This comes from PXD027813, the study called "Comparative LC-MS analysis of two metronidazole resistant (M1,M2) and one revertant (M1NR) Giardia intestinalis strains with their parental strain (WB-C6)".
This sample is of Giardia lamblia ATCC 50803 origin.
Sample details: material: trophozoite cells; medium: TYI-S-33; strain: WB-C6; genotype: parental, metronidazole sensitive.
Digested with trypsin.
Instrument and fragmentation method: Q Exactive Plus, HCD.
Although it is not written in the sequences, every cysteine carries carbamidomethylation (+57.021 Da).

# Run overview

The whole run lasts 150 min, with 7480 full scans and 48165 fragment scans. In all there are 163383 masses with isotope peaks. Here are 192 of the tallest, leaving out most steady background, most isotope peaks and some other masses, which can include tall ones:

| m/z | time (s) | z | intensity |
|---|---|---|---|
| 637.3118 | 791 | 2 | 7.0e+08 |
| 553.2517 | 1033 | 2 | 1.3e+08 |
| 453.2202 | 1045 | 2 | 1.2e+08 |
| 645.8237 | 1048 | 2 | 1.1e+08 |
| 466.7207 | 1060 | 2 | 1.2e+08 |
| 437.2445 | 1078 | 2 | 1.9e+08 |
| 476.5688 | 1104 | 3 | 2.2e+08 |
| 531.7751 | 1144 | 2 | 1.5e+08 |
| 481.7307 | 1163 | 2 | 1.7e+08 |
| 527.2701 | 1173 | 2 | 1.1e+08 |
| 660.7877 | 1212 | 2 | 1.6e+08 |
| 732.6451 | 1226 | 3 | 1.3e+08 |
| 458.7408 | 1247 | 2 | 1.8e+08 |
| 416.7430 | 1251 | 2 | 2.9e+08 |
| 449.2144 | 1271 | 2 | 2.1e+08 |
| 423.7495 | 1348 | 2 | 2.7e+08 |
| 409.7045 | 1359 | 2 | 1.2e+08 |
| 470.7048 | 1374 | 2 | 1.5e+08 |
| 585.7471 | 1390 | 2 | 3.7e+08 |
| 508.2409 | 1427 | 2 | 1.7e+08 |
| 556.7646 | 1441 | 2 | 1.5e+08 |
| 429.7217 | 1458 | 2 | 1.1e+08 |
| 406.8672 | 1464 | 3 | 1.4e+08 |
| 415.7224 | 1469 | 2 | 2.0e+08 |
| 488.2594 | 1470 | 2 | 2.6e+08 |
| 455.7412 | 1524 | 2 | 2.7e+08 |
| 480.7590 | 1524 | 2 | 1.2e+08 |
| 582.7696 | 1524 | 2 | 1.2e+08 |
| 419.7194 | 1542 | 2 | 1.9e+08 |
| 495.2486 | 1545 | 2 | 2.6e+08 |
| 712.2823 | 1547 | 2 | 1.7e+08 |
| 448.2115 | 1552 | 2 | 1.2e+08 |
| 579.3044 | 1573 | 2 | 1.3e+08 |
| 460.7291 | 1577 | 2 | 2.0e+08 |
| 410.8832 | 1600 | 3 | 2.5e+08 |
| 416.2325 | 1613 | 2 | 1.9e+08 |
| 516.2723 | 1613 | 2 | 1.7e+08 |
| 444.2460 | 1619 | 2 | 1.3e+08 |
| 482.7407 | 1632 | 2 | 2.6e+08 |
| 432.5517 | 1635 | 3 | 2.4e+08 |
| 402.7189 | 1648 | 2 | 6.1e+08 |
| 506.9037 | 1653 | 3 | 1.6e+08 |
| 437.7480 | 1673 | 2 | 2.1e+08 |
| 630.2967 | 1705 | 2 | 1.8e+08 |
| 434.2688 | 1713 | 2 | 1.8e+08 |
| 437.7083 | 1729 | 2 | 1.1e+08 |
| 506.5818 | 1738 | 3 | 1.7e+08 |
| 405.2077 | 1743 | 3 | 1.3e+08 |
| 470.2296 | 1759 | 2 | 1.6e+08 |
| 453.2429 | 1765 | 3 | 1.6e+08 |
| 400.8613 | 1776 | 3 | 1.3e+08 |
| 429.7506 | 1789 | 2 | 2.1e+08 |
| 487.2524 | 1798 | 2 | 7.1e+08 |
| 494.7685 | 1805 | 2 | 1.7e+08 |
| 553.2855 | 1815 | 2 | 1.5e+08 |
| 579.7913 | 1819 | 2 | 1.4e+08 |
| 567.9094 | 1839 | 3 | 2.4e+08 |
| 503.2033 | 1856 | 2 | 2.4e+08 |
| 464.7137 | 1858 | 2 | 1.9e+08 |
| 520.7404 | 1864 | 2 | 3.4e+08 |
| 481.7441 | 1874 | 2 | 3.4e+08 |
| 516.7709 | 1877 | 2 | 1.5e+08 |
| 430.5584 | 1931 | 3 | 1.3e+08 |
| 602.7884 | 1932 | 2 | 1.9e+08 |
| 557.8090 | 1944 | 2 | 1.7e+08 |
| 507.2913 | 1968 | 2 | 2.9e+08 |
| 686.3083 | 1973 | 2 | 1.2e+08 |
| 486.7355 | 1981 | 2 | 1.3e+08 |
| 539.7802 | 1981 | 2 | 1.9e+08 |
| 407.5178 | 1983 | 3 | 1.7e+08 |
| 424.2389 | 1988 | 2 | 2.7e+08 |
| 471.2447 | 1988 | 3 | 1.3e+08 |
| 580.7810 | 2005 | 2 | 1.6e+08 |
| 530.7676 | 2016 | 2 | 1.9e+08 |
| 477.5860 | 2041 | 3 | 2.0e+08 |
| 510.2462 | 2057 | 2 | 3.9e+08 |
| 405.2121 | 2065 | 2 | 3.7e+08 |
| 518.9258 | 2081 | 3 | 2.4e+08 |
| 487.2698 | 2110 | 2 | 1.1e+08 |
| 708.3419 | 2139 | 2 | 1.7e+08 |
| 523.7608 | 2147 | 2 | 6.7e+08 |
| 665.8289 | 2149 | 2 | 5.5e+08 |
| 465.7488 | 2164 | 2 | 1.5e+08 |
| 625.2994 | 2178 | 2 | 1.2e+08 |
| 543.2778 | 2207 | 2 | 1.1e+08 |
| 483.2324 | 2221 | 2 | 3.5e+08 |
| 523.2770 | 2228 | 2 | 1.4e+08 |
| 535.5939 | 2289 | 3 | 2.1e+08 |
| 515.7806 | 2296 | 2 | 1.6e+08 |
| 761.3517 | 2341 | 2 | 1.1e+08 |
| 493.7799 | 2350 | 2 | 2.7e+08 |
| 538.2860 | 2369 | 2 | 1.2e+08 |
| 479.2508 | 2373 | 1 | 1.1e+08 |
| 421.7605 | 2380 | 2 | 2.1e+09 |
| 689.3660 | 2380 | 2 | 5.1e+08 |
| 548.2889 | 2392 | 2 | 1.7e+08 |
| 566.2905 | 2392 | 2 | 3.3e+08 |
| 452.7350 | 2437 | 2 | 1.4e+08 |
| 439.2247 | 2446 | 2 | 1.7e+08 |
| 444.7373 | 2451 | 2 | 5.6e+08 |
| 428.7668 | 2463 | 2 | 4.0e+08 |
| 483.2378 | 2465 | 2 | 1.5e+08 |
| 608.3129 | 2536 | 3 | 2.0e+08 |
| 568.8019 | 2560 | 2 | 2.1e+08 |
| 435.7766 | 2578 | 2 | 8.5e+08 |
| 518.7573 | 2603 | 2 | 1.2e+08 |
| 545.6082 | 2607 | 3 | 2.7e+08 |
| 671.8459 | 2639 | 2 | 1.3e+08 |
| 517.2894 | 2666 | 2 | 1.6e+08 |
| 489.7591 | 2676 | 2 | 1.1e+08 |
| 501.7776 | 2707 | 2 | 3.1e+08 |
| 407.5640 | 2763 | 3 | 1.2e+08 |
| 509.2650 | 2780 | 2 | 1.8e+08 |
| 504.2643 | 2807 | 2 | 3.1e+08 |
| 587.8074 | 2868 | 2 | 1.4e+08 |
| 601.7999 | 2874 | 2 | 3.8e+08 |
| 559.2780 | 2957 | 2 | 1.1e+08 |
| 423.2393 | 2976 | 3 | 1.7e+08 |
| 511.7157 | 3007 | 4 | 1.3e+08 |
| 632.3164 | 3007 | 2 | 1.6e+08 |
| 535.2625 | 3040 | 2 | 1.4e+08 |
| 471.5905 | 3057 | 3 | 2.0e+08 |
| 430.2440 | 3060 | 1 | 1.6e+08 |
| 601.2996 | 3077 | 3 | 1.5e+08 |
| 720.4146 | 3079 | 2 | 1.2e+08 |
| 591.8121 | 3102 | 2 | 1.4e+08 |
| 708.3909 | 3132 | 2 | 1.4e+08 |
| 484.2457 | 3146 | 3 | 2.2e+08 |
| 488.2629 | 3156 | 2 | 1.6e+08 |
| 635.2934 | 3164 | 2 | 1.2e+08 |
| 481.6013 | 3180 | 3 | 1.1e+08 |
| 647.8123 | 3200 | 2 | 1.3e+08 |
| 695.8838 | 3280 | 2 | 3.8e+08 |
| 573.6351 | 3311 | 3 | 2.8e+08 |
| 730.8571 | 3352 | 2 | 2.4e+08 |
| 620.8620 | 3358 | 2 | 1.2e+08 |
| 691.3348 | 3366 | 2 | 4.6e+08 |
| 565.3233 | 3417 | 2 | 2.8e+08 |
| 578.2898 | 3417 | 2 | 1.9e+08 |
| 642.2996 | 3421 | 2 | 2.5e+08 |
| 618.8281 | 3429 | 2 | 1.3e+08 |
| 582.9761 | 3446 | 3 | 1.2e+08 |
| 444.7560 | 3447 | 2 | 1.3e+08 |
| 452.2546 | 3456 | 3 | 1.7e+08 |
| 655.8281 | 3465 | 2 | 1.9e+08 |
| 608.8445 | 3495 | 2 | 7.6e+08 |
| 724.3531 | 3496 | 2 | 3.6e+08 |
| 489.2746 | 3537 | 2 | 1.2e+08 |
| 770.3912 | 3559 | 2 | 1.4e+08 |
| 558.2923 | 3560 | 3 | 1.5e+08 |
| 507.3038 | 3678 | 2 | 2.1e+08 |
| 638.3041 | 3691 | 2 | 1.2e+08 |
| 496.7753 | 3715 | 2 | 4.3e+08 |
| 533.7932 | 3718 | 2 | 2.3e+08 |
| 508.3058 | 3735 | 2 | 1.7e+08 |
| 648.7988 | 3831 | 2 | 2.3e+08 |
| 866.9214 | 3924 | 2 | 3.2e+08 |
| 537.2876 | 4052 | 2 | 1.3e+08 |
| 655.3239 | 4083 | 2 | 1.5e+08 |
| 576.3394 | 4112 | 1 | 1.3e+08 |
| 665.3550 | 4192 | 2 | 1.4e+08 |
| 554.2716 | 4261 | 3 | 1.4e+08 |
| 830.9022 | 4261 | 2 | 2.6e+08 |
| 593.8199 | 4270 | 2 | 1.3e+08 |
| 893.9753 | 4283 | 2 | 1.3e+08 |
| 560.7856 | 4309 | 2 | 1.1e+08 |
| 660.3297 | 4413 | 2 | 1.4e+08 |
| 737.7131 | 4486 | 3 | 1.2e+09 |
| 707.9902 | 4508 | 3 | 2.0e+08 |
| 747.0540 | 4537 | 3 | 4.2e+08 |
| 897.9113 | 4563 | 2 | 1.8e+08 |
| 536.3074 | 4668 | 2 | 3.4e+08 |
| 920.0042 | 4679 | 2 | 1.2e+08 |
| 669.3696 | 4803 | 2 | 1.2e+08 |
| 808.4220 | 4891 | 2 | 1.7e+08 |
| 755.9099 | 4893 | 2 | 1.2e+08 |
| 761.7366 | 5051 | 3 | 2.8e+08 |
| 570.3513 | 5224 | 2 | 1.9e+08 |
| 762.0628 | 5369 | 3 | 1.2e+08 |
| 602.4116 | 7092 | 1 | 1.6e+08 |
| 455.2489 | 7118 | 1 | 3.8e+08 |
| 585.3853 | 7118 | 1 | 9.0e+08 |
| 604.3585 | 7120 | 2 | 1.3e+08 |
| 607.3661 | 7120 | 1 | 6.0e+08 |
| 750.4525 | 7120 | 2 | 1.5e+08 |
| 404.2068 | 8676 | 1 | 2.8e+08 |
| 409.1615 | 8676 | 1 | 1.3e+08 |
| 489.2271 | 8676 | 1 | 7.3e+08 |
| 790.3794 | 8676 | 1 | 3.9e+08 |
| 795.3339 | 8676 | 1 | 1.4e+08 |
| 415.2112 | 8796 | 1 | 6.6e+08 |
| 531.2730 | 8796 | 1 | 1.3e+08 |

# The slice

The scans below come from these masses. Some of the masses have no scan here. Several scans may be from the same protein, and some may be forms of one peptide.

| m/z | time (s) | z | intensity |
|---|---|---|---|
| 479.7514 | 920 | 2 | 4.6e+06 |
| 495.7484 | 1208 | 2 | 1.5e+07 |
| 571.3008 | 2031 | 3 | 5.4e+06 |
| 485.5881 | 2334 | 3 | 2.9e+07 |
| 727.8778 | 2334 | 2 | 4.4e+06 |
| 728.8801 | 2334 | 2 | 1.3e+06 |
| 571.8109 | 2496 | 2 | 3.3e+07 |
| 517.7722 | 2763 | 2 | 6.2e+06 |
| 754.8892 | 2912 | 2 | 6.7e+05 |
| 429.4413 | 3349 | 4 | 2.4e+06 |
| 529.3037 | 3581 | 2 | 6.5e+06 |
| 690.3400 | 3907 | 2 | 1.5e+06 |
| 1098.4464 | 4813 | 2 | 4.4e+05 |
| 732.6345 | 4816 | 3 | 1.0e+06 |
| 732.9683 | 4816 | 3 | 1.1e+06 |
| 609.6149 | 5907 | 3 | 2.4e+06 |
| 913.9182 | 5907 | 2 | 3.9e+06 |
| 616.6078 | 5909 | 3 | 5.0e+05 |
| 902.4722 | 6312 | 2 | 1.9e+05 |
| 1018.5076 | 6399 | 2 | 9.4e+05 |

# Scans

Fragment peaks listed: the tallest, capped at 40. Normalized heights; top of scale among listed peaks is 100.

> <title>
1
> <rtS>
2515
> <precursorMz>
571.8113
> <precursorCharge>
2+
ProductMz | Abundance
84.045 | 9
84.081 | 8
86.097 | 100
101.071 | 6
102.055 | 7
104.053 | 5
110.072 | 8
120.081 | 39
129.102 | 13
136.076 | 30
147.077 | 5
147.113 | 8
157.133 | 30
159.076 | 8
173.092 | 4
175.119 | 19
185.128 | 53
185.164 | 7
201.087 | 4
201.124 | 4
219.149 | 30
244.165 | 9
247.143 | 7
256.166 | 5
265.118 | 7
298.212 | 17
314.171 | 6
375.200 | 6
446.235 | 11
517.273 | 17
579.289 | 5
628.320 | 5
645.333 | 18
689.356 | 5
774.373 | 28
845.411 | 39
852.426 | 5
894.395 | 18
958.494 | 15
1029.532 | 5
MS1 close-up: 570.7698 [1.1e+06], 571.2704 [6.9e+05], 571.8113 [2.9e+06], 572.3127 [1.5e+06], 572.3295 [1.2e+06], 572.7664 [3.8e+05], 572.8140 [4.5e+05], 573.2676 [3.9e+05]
Marked peaks:
175.12,y1 +R
375.20,y3 +AE
446.24,y4 +A
517.27,y5 +A
645.33,y6 +Q
774.37,y7 +E
845.41,y8 +A
958.49,y9 +L
1029.53,y10 +A
185.13,b2 +LA
298.21,b3 +L
157.13,a2
173.09,internal AE-CO
201.09,internal AE
256.17,internal ALA
314.17,internal LAE
84.05,immonium E-H2O
86.10,immonium L/I
101.07,immonium Q
102.06,immonium E
Suggested sequence: LALAEQAAAER
Confidence: 99%
Protein: Ankyrin repeat protein 1 (GL50803_0017053, A8BNS7)

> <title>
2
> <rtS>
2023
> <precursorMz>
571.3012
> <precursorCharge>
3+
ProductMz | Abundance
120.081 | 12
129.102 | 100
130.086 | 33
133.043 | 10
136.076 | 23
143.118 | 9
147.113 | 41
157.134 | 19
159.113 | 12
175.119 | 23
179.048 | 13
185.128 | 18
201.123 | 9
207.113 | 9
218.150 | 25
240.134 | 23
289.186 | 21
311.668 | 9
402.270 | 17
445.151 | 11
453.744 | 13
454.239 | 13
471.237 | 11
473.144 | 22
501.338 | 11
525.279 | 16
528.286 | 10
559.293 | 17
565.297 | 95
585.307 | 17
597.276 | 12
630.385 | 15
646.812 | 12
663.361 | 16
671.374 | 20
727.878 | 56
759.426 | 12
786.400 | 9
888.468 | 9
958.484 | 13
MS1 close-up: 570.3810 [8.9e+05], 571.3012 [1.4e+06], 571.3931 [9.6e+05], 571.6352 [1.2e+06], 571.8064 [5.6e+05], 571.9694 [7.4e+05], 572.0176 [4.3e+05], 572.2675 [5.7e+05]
Marked peaks:
147.11,y1 +K
218.15,y2 +A
289.19,y3 +A
402.27,y4 +L
501.34,y5 +V
630.39,y6 +E
759.43,y7 +E
888.47,y8 +E
585.31,y11++ +PPS
663.36,y12++ +R
727.88,y13++ +E
528.29,y14+++ +K
129.10,y1-H2O
130.09,y1-NH3
201.12,y2-NH3
958.48,y9-NH3
240.13,b2-H2O
525.28,b4-H2O
311.67,b5-H2O++
597.28,b10-H2O++
646.81,b11-H2O++
565.30,precursor-H2O+++
157.13,internal LA-CO
185.13,internal LA
Suggested sequence: EKERPPSEEEVLAAK
Confidence: 99%
Protein: Ankyrin repeat protein 1 (GL50803_0017053, A8BNS7)

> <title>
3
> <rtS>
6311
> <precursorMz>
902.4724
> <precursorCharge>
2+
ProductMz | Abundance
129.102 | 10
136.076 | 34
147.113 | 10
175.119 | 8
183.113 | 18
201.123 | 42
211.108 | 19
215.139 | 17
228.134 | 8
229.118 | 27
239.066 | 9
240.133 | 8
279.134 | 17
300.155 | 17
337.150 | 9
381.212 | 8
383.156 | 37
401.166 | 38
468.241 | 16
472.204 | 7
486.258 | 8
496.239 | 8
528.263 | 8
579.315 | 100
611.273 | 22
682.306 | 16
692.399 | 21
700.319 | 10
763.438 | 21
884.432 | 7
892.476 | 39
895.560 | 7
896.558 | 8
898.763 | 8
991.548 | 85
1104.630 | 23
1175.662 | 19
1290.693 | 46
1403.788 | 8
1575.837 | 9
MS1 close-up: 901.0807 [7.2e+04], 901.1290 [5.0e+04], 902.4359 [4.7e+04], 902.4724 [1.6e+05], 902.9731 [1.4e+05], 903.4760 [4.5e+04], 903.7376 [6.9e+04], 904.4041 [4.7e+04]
Marked peaks:
147.11,y1 +K
381.21,y3 +YA
579.32,y5 +PT
692.40,y6 +L
763.44,y7 +A
892.48,y8 +E
991.55,y9 +V
1104.63,y10 +I
1175.66,y11 +A
1290.69,y12 +D
1403.79,y13 +I
1575.84,y15 +GD
229.12,b2 +EV
401.17,b4 +GD
700.32,b7 +IDA
129.10,y1-H2O
211.11,b2-H2O
383.16,b4-H2O
496.24,b5-H2O
611.27,b6-H2O
682.31,b7-H2O
201.12,a2
300.16,internal IDA
136.08,immonium Y
Suggested sequence: EVGDIDAIVEALPTYAK
Confidence: 99%
Protein: Ankyrin repeat protein 1 (GL50803_0017053, A8BNS7)

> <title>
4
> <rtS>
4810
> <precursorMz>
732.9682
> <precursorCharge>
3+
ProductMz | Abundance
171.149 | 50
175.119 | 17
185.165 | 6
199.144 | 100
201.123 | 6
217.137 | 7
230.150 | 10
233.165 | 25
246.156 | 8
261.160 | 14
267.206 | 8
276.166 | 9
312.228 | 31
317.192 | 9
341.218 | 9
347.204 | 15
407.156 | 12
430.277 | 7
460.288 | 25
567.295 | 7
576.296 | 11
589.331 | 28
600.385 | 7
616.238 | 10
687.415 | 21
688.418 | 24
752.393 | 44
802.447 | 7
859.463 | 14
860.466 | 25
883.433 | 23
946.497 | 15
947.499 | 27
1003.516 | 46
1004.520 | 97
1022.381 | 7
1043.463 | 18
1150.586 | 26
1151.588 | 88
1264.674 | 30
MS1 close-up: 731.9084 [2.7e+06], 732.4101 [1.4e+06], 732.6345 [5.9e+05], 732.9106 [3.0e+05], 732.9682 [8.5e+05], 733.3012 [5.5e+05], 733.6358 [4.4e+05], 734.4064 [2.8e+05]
Marked peaks:
175.12,y1 +R
276.17,y2 +T
347.20,y3 +A
460.29,y4 +I
589.33,y5 +E
752.39,y6 +Y
883.43,y7 +M
1043.46,y8 +C
407.16,b3 +YDQ
1022.38,b9
616.24,internal PGCVSD
Suggested sequence: YDQPGCVSDMCMYEIATR isolated at M+1
Confidence: 99%
Protein: Ankyrin repeat protein 1 (GL50803_0017053, A8BNS7)

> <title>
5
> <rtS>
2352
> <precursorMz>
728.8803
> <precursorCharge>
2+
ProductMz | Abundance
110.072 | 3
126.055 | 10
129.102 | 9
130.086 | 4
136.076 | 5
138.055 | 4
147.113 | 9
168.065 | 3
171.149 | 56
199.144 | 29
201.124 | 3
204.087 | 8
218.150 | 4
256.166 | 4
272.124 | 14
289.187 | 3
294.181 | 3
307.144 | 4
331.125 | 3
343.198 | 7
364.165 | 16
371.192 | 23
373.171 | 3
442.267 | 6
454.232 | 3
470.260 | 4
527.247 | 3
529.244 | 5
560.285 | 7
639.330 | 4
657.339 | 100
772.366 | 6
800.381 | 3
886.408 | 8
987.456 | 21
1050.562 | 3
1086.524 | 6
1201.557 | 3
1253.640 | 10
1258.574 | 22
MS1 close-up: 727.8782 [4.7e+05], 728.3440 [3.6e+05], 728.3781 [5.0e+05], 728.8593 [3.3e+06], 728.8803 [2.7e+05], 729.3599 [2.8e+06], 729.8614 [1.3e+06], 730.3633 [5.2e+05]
Marked peaks:
147.11,y1 +K
218.15,y2 +A
289.19,y3 +A
527.25,b9++
129.10,y1-H2O
130.09,y1-NH3
201.12,y2-NH3
Suggested sequence: ERPPSEEEVLAAK isolated at M+2
Confidence: 75%
Not ruled out: other [25%]
Protein: Ankyrin repeat protein 1 (GL50803_0017053, A8BNS7), if the peptide is right

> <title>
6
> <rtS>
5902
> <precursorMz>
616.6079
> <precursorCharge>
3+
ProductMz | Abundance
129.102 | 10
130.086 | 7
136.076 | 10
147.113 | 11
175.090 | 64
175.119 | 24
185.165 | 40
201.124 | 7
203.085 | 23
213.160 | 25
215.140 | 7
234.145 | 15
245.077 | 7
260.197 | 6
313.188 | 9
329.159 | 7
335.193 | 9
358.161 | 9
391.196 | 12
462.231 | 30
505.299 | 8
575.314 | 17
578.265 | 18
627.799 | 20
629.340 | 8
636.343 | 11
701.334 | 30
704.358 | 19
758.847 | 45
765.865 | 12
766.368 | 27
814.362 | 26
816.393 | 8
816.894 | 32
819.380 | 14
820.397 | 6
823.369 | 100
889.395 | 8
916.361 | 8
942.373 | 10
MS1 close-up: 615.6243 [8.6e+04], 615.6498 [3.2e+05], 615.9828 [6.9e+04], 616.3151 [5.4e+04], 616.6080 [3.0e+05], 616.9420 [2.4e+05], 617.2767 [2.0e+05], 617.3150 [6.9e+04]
Marked peaks: no assignments
Suggested sequence: unidentified

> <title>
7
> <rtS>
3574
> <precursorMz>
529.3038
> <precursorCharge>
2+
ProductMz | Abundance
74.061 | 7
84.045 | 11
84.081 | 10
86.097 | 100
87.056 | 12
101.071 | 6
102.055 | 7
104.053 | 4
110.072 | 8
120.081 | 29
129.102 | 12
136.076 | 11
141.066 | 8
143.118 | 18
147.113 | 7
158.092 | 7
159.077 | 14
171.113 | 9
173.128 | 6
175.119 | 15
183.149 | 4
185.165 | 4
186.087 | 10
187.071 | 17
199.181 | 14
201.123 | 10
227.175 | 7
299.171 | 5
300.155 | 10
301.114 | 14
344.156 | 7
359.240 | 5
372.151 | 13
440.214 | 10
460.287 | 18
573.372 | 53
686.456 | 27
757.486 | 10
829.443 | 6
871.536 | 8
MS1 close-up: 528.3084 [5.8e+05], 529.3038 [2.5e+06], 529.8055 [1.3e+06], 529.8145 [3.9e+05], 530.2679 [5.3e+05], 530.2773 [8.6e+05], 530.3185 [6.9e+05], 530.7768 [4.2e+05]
Marked peaks:
175.12,y1 +R
359.24,y3 +AI
460.29,y4 +T
573.37,y5 +L
686.46,y6 +I
757.49,y7 +A
871.54,y8 +N
187.07,b2 +GE
301.11,b3 +N
372.15,b4 +A
158.09,y1-NH3
159.08,a2
344.16,a4
186.09,internal NA
199.18,internal IL-CO
227.18,internal IL
299.17,internal NAI
74.06,immonium T
84.05,immonium E-H2O
86.10,immonium L/I
87.06,immonium N
102.06,immonium E
Suggested sequence: GENAILTAIR
Confidence: 99%
Protein: Ankyrin repeat protein 1 (GL50803_0017053, A8BNS7)

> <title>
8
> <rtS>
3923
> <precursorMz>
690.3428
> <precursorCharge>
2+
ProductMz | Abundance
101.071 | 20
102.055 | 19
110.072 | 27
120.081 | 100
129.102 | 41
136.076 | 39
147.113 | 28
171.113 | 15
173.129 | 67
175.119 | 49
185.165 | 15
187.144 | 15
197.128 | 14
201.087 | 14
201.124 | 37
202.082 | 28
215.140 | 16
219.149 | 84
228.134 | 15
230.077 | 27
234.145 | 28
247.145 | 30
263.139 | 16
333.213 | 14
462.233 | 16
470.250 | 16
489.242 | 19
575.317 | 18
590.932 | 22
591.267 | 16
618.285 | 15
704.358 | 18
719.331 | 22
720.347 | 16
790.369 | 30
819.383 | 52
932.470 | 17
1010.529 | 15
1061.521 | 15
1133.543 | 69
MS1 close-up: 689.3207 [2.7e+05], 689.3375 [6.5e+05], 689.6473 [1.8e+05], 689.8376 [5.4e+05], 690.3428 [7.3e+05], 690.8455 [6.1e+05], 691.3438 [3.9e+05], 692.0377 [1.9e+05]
Marked peaks:
175.12,y1 +R
462.23,y4 +ASE
575.32,y5 +L
704.36,y6 +E
819.38,y7 +D
932.47,y8 +I
1133.54,y10 +SN
247.15,b2 +FV
219.15,a2
202.08,internal SN
228.13,internal NI
102.06,immonium E
120.08,immonium F
Suggested sequence: FVSNIDELASER
Confidence: 99%
Protein: Ankyrin repeat protein 1 (GL50803_0017053, A8BNS7)

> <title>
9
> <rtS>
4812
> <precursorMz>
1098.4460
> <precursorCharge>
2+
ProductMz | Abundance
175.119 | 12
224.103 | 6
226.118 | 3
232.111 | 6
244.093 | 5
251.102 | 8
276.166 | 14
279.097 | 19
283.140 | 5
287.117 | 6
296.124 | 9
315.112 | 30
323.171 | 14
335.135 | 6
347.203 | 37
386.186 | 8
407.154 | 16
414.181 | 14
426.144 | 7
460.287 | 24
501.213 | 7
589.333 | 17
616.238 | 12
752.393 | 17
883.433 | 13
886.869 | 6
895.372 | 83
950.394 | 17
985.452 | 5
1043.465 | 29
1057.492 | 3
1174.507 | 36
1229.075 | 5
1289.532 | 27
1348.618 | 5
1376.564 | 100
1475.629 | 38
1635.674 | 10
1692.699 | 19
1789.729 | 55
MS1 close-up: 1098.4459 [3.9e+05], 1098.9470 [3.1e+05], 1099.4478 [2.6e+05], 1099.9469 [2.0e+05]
Marked peaks:
175.12,y1 +R
276.17,y2 +T
347.20,y3 +A
460.29,y4 +I
589.33,y5 +E
752.39,y6 +Y
883.43,y7 +M
1043.47,y8 +C
1174.51,y9 +M
1289.53,y10 +D
1376.56,y11 +S
1475.63,y12 +V
1635.67,y13 +C
1789.73,y15 +PG
895.37,y15++
279.10,b2 +YD
407.15,b3 +Q
950.39,y16-H2O++
251.10,a2
226.12,internal QP
244.09,internal DQ
283.14,internal QPG
315.11,internal PGC
414.18,internal PGCV
501.21,internal PGCVS
616.24,internal PGCVSD
Suggested sequence: YDQPGCVSDMCMYEIATR
Confidence: 99%
Protein: Ankyrin repeat protein 1 (GL50803_0017053, A8BNS7)

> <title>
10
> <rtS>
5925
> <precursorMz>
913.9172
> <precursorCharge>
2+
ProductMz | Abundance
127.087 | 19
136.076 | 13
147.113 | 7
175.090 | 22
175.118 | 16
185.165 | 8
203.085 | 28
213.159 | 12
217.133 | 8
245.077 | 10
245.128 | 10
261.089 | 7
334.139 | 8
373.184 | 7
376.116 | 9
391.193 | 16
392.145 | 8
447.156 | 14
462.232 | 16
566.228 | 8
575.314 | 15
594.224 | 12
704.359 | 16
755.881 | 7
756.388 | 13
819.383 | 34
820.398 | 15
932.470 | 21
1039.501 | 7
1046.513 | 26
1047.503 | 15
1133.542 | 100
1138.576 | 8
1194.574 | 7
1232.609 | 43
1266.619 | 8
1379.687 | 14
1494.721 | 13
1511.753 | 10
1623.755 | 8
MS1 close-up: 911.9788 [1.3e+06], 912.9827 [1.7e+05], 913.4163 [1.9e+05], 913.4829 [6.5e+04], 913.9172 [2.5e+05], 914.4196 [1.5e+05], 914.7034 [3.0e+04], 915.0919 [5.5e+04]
Marked peaks:
175.12,y1 +R
391.19,y3 +SE
462.23,y4 +A
575.31,y5 +L
704.36,y6 +E
819.38,y7 +D
932.47,y8 +I
1046.51,y9 +N
1133.54,y10 +S
1232.61,y11 +V
1379.69,y12 +F
1494.72,y13 +D
1623.76,y14 +E
203.09,b2 +AM
447.16,b4 +ED
594.22,b5 +F
373.18,y3-H2O
175.09,a2
566.23,a5
245.08,internal ED
261.09,internal ME
376.12,internal MED
392.15,internal EDF
Suggested sequence: AMEDFVSNIDELASER isolated at M+1
Confidence: 99%
Protein: Ankyrin repeat protein 1 (GL50803_0017053, A8BNS7)

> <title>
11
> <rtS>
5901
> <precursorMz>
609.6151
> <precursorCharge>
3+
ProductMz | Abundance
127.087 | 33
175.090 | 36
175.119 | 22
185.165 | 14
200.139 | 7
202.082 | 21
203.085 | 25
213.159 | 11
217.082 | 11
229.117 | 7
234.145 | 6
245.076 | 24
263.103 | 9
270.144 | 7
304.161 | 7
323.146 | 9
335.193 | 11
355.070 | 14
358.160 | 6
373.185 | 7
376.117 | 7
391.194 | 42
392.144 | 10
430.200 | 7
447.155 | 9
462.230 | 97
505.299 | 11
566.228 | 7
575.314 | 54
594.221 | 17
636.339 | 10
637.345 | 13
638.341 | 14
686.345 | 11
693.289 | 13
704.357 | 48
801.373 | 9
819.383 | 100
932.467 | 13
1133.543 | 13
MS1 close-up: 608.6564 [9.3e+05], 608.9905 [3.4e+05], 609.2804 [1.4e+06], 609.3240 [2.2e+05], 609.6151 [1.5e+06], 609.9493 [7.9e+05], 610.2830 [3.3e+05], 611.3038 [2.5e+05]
Marked peaks:
175.12,y1 +R
304.16,y2 +E
391.19,y3 +S
462.23,y4 +A
575.31,y5 +L
704.36,y6 +E
819.38,y7 +D
932.47,y8 +I
1133.54,y10 +SN
203.09,b2 +AM
447.16,b4 +ED
594.22,b5 +F
693.29,b6 +V
373.19,y3-H2O
686.35,y6-H2O
801.37,y7-H2O
175.09,a2
566.23,a5
202.08,internal SN
217.08,internal SE
229.12,internal ID
245.08,internal ED
263.10,internal DF
358.16,internal IDE
376.12,internal MED
392.14,internal EDF
Suggested sequence: AMEDFVSNIDELASER isolated at M+1
Confidence: 99%
Protein: Ankyrin repeat protein 1 (GL50803_0017053, A8BNS7)

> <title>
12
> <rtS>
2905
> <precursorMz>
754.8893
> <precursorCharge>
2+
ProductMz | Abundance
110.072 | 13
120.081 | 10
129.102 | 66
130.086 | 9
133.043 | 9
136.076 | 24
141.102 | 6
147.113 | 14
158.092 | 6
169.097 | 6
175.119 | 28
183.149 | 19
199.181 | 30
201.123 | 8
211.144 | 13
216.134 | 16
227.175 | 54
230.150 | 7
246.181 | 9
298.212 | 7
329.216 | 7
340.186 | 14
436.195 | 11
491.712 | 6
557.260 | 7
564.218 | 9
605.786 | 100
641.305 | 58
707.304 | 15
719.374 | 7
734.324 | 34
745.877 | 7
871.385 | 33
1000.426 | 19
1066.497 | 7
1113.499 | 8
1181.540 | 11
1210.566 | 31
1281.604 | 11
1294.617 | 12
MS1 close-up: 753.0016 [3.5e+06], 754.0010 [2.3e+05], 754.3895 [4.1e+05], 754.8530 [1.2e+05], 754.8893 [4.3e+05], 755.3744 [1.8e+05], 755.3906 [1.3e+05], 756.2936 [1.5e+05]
Marked peaks:
175.12,y1 +R
564.22,y4 +CND
734.32,y6 +GI
871.39,y7 +H
436.20,y7++
1000.43,y8 +E
557.26,y9++ +I
1210.57,y10 +P
605.79,y10++
1281.60,y11 +A
641.31,y11++
227.18,b2 +LL
298.21,b3 +A
158.09,y1-NH3
491.71,y8-H2O++
199.18,a2
745.88,precursor-NH3++
141.10,internal AP-CO
169.10,internal AP
183.15,internal PI-CO
211.14,internal PI
340.19,internal PIE
110.07,immonium H
133.04,immonium C(cam)
Suggested sequence: LLAPIEHGICNDR isolated at M+1
Confidence: 99%
Protein: Ankyrin repeat protein 1 (GL50803_0017053, A8BNS7)

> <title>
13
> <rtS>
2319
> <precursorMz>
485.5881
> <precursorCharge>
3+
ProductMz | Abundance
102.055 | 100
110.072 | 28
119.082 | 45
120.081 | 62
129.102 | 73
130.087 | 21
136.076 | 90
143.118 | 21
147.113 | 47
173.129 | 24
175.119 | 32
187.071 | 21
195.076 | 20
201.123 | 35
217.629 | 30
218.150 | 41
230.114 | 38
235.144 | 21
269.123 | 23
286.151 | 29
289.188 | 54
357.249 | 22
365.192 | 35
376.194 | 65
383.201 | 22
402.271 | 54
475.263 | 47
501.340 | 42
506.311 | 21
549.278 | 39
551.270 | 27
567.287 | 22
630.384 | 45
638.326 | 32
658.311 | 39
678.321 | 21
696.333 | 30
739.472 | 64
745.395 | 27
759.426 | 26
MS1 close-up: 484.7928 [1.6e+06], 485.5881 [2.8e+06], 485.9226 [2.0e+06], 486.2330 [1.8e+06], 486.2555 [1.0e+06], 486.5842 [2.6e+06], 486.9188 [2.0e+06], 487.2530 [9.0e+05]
Compared with scan 2, this peptide measures about 257.14 Da lighter. The peaks in common include scan 2's y1, y2, y3, y4, y5, y6 and y7.
Marked peaks:
147.11,y1 +K
218.15,y2 +A
289.19,y3 +A
402.27,y4 +L
501.34,y5 +V
630.38,y6 +E
759.43,y7 +E
286.15,b2 +ER
383.20,b3 +P
567.29,b5 +PS
696.33,b6 +E
129.10,y1-H2O
130.09,y1-NH3
201.12,y2-NH3
269.12,b2-NH3
365.19,b3-H2O
549.28,b5-H2O
678.32,b6-H2O
102.06,a1
Suggested sequence: ERPPSEEEVLAAK
Confidence: 99%
Protein: Ankyrin repeat protein 1 (GL50803_0017053, A8BNS7)

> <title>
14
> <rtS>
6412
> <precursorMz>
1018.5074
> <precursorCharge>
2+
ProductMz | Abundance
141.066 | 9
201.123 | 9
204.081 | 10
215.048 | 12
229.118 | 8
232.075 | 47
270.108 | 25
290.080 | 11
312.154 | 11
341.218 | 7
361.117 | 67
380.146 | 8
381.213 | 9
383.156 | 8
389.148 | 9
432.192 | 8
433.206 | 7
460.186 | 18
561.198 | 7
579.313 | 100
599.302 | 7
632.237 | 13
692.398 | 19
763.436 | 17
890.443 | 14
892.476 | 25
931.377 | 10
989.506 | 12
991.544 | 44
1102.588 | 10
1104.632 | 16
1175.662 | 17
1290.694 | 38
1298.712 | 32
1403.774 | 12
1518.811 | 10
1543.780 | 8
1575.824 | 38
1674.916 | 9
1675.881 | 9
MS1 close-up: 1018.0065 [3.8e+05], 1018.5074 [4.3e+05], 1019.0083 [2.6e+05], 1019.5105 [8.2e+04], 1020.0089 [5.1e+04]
Marked peaks:
381.21,y3 +YAK
579.31,y5 +PT
692.40,y6 +L
763.44,y7 +A
892.48,y8 +E
991.54,y9 +V
1104.63,y10 +I
1175.66,y11 +A
1290.69,y12 +D
1403.77,y13 +I
1518.81,y14 +D
1575.82,y15 +G
232.08,b2 +AC
361.12,b3 +E
460.19,b4 +V
632.24,b6 +GD
931.38,b9 +IDA
201.12,y2-NH3
204.08,a2
432.19,a4
229.12,internal EV
290.08,internal CE
389.15,internal CEV
433.21,internal PTYA
Suggested sequence: ACEVGDIDAIVEALPTYAK isolated at M+1
Confidence: 99%
Protein: Ankyrin repeat protein 1 (GL50803_0017053, A8BNS7)

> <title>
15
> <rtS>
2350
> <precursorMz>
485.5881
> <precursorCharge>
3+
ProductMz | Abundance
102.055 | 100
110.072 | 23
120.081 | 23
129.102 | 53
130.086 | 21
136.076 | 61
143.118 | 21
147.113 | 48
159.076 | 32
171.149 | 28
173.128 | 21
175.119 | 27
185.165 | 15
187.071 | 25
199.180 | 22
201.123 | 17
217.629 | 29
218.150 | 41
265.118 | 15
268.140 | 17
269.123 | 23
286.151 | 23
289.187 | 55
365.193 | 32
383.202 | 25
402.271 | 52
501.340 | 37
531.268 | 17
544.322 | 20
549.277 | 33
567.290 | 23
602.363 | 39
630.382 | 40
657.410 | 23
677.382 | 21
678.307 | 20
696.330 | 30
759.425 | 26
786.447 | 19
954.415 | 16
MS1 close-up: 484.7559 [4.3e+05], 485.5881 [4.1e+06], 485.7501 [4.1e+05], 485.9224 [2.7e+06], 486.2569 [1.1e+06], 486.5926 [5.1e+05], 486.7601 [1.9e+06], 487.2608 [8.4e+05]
Same precursor as scan 13. Recurring here: scan 13's b6, y1, y2, y3, y4, y5, y6 and y7.
Marked peaks:
147.11,y1 +K
218.15,y2 +A
289.19,y3 +A
402.27,y4 +L
501.34,y5 +V
630.38,y6 +E
759.43,y7 +E
286.15,b2 +ER
383.20,b3 +P
567.29,b5 +PS
696.33,b6 +E
954.42,b8 +EE
129.10,y1-H2O
130.09,y1-NH3
201.12,y2-NH3
268.14,b2-H2O
269.12,b2-NH3
365.19,b3-H2O
549.28,b5-H2O
102.06,a1
Suggested sequence: ERPPSEEEVLAAK
Confidence: 99%
Protein: Ankyrin repeat protein 1 (GL50803_0017053, A8BNS7)

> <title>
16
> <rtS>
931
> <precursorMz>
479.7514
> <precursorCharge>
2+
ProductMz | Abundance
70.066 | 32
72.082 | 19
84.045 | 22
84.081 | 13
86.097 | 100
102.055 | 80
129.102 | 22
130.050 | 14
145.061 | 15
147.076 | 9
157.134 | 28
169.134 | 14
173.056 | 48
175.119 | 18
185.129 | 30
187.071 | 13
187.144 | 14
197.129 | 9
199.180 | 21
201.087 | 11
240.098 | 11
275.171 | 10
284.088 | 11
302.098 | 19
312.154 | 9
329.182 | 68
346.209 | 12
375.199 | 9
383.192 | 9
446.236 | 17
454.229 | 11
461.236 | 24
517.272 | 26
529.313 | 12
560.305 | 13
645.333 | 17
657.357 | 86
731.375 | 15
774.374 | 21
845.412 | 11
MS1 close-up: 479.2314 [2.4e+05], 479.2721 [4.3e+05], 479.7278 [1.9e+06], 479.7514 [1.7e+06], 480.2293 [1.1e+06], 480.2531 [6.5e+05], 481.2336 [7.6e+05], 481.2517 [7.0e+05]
Against scan 1, the neutral mass is about 184.12 Da lighter. Recurring here: scan 1's b2, y1, y3, y4, y5, y6, y7 and y8.
Marked peaks:
175.12,y1 +R
375.20,y3 +AE
446.24,y4 +A
517.27,y5 +A
645.33,y6 +Q
774.37,y7 +E
845.41,y8 +A
185.13,b2 +LA
157.13,a2
84.05,immonium E-H2O
86.10,immonium L/I
102.06,immonium E
Suggested sequence: LAEQAAAER
Confidence: 99%
Protein: Ankyrin repeat protein 1 (GL50803_0017053, A8BNS7)

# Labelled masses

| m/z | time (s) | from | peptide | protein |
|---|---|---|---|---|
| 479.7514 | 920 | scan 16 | LAEQAAAER | Ankyrin repeat protein 1 (A8BNS7) |
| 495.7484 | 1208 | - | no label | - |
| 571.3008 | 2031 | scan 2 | EKERPPSEEEVLAAK | Ankyrin repeat protein 1 (A8BNS7) |
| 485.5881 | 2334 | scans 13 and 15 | ERPPSEEEVLAAK | Ankyrin repeat protein 1 (A8BNS7) |
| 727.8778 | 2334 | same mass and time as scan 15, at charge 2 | ERPPSEEEVLAAK | Ankyrin repeat protein 1 (A8BNS7) |
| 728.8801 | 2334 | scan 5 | ERPPSEEEVLAAK isolated at M+2 (uncertain) | Ankyrin repeat protein 1 (A8BNS7), if the peptide is right |
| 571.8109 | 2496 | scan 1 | LALAEQAAAER | Ankyrin repeat protein 1 (A8BNS7) |
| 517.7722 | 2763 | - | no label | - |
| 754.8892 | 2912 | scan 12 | LLAPIEHGICNDR isolated at M+1 | Ankyrin repeat protein 1 (A8BNS7) |
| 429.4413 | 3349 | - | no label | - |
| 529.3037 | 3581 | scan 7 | GENAILTAIR | Ankyrin repeat protein 1 (A8BNS7) |
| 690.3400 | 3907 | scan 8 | FVSNIDELASER | Ankyrin repeat protein 1 (A8BNS7) |
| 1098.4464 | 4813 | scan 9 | YDQPGCVSDMCMYEIATR | Ankyrin repeat protein 1 (A8BNS7) |
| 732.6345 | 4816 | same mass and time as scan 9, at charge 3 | YDQPGCVSDMCMYEIATR | Ankyrin repeat protein 1 (A8BNS7) |
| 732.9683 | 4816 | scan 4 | YDQPGCVSDMCMYEIATR isolated at M+1 | Ankyrin repeat protein 1 (A8BNS7) |
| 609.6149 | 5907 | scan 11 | AMEDFVSNIDELASER isolated at M+1 | Ankyrin repeat protein 1 (A8BNS7) |
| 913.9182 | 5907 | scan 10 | AMEDFVSNIDELASER isolated at M+1 | Ankyrin repeat protein 1 (A8BNS7) |
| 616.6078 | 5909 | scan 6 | no label | - |
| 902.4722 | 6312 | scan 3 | EVGDIDAIVEALPTYAK | Ankyrin repeat protein 1 (A8BNS7) |
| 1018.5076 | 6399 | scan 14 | ACEVGDIDAIVEALPTYAK isolated at M+1 | Ankyrin repeat protein 1 (A8BNS7) |

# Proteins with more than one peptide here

- Scans 1, 2, 3, 4, 7, 8, 9, 10, 11, 12, 13, 14, 15 and 16: 11 peptides of Ankyrin repeat protein 1 (GL50803_0017053, A8BNS7). These scans cover residues 12-30, 54-94, 272-302 and 336-346 of its 1044 residues. Scan 5 may belong here too.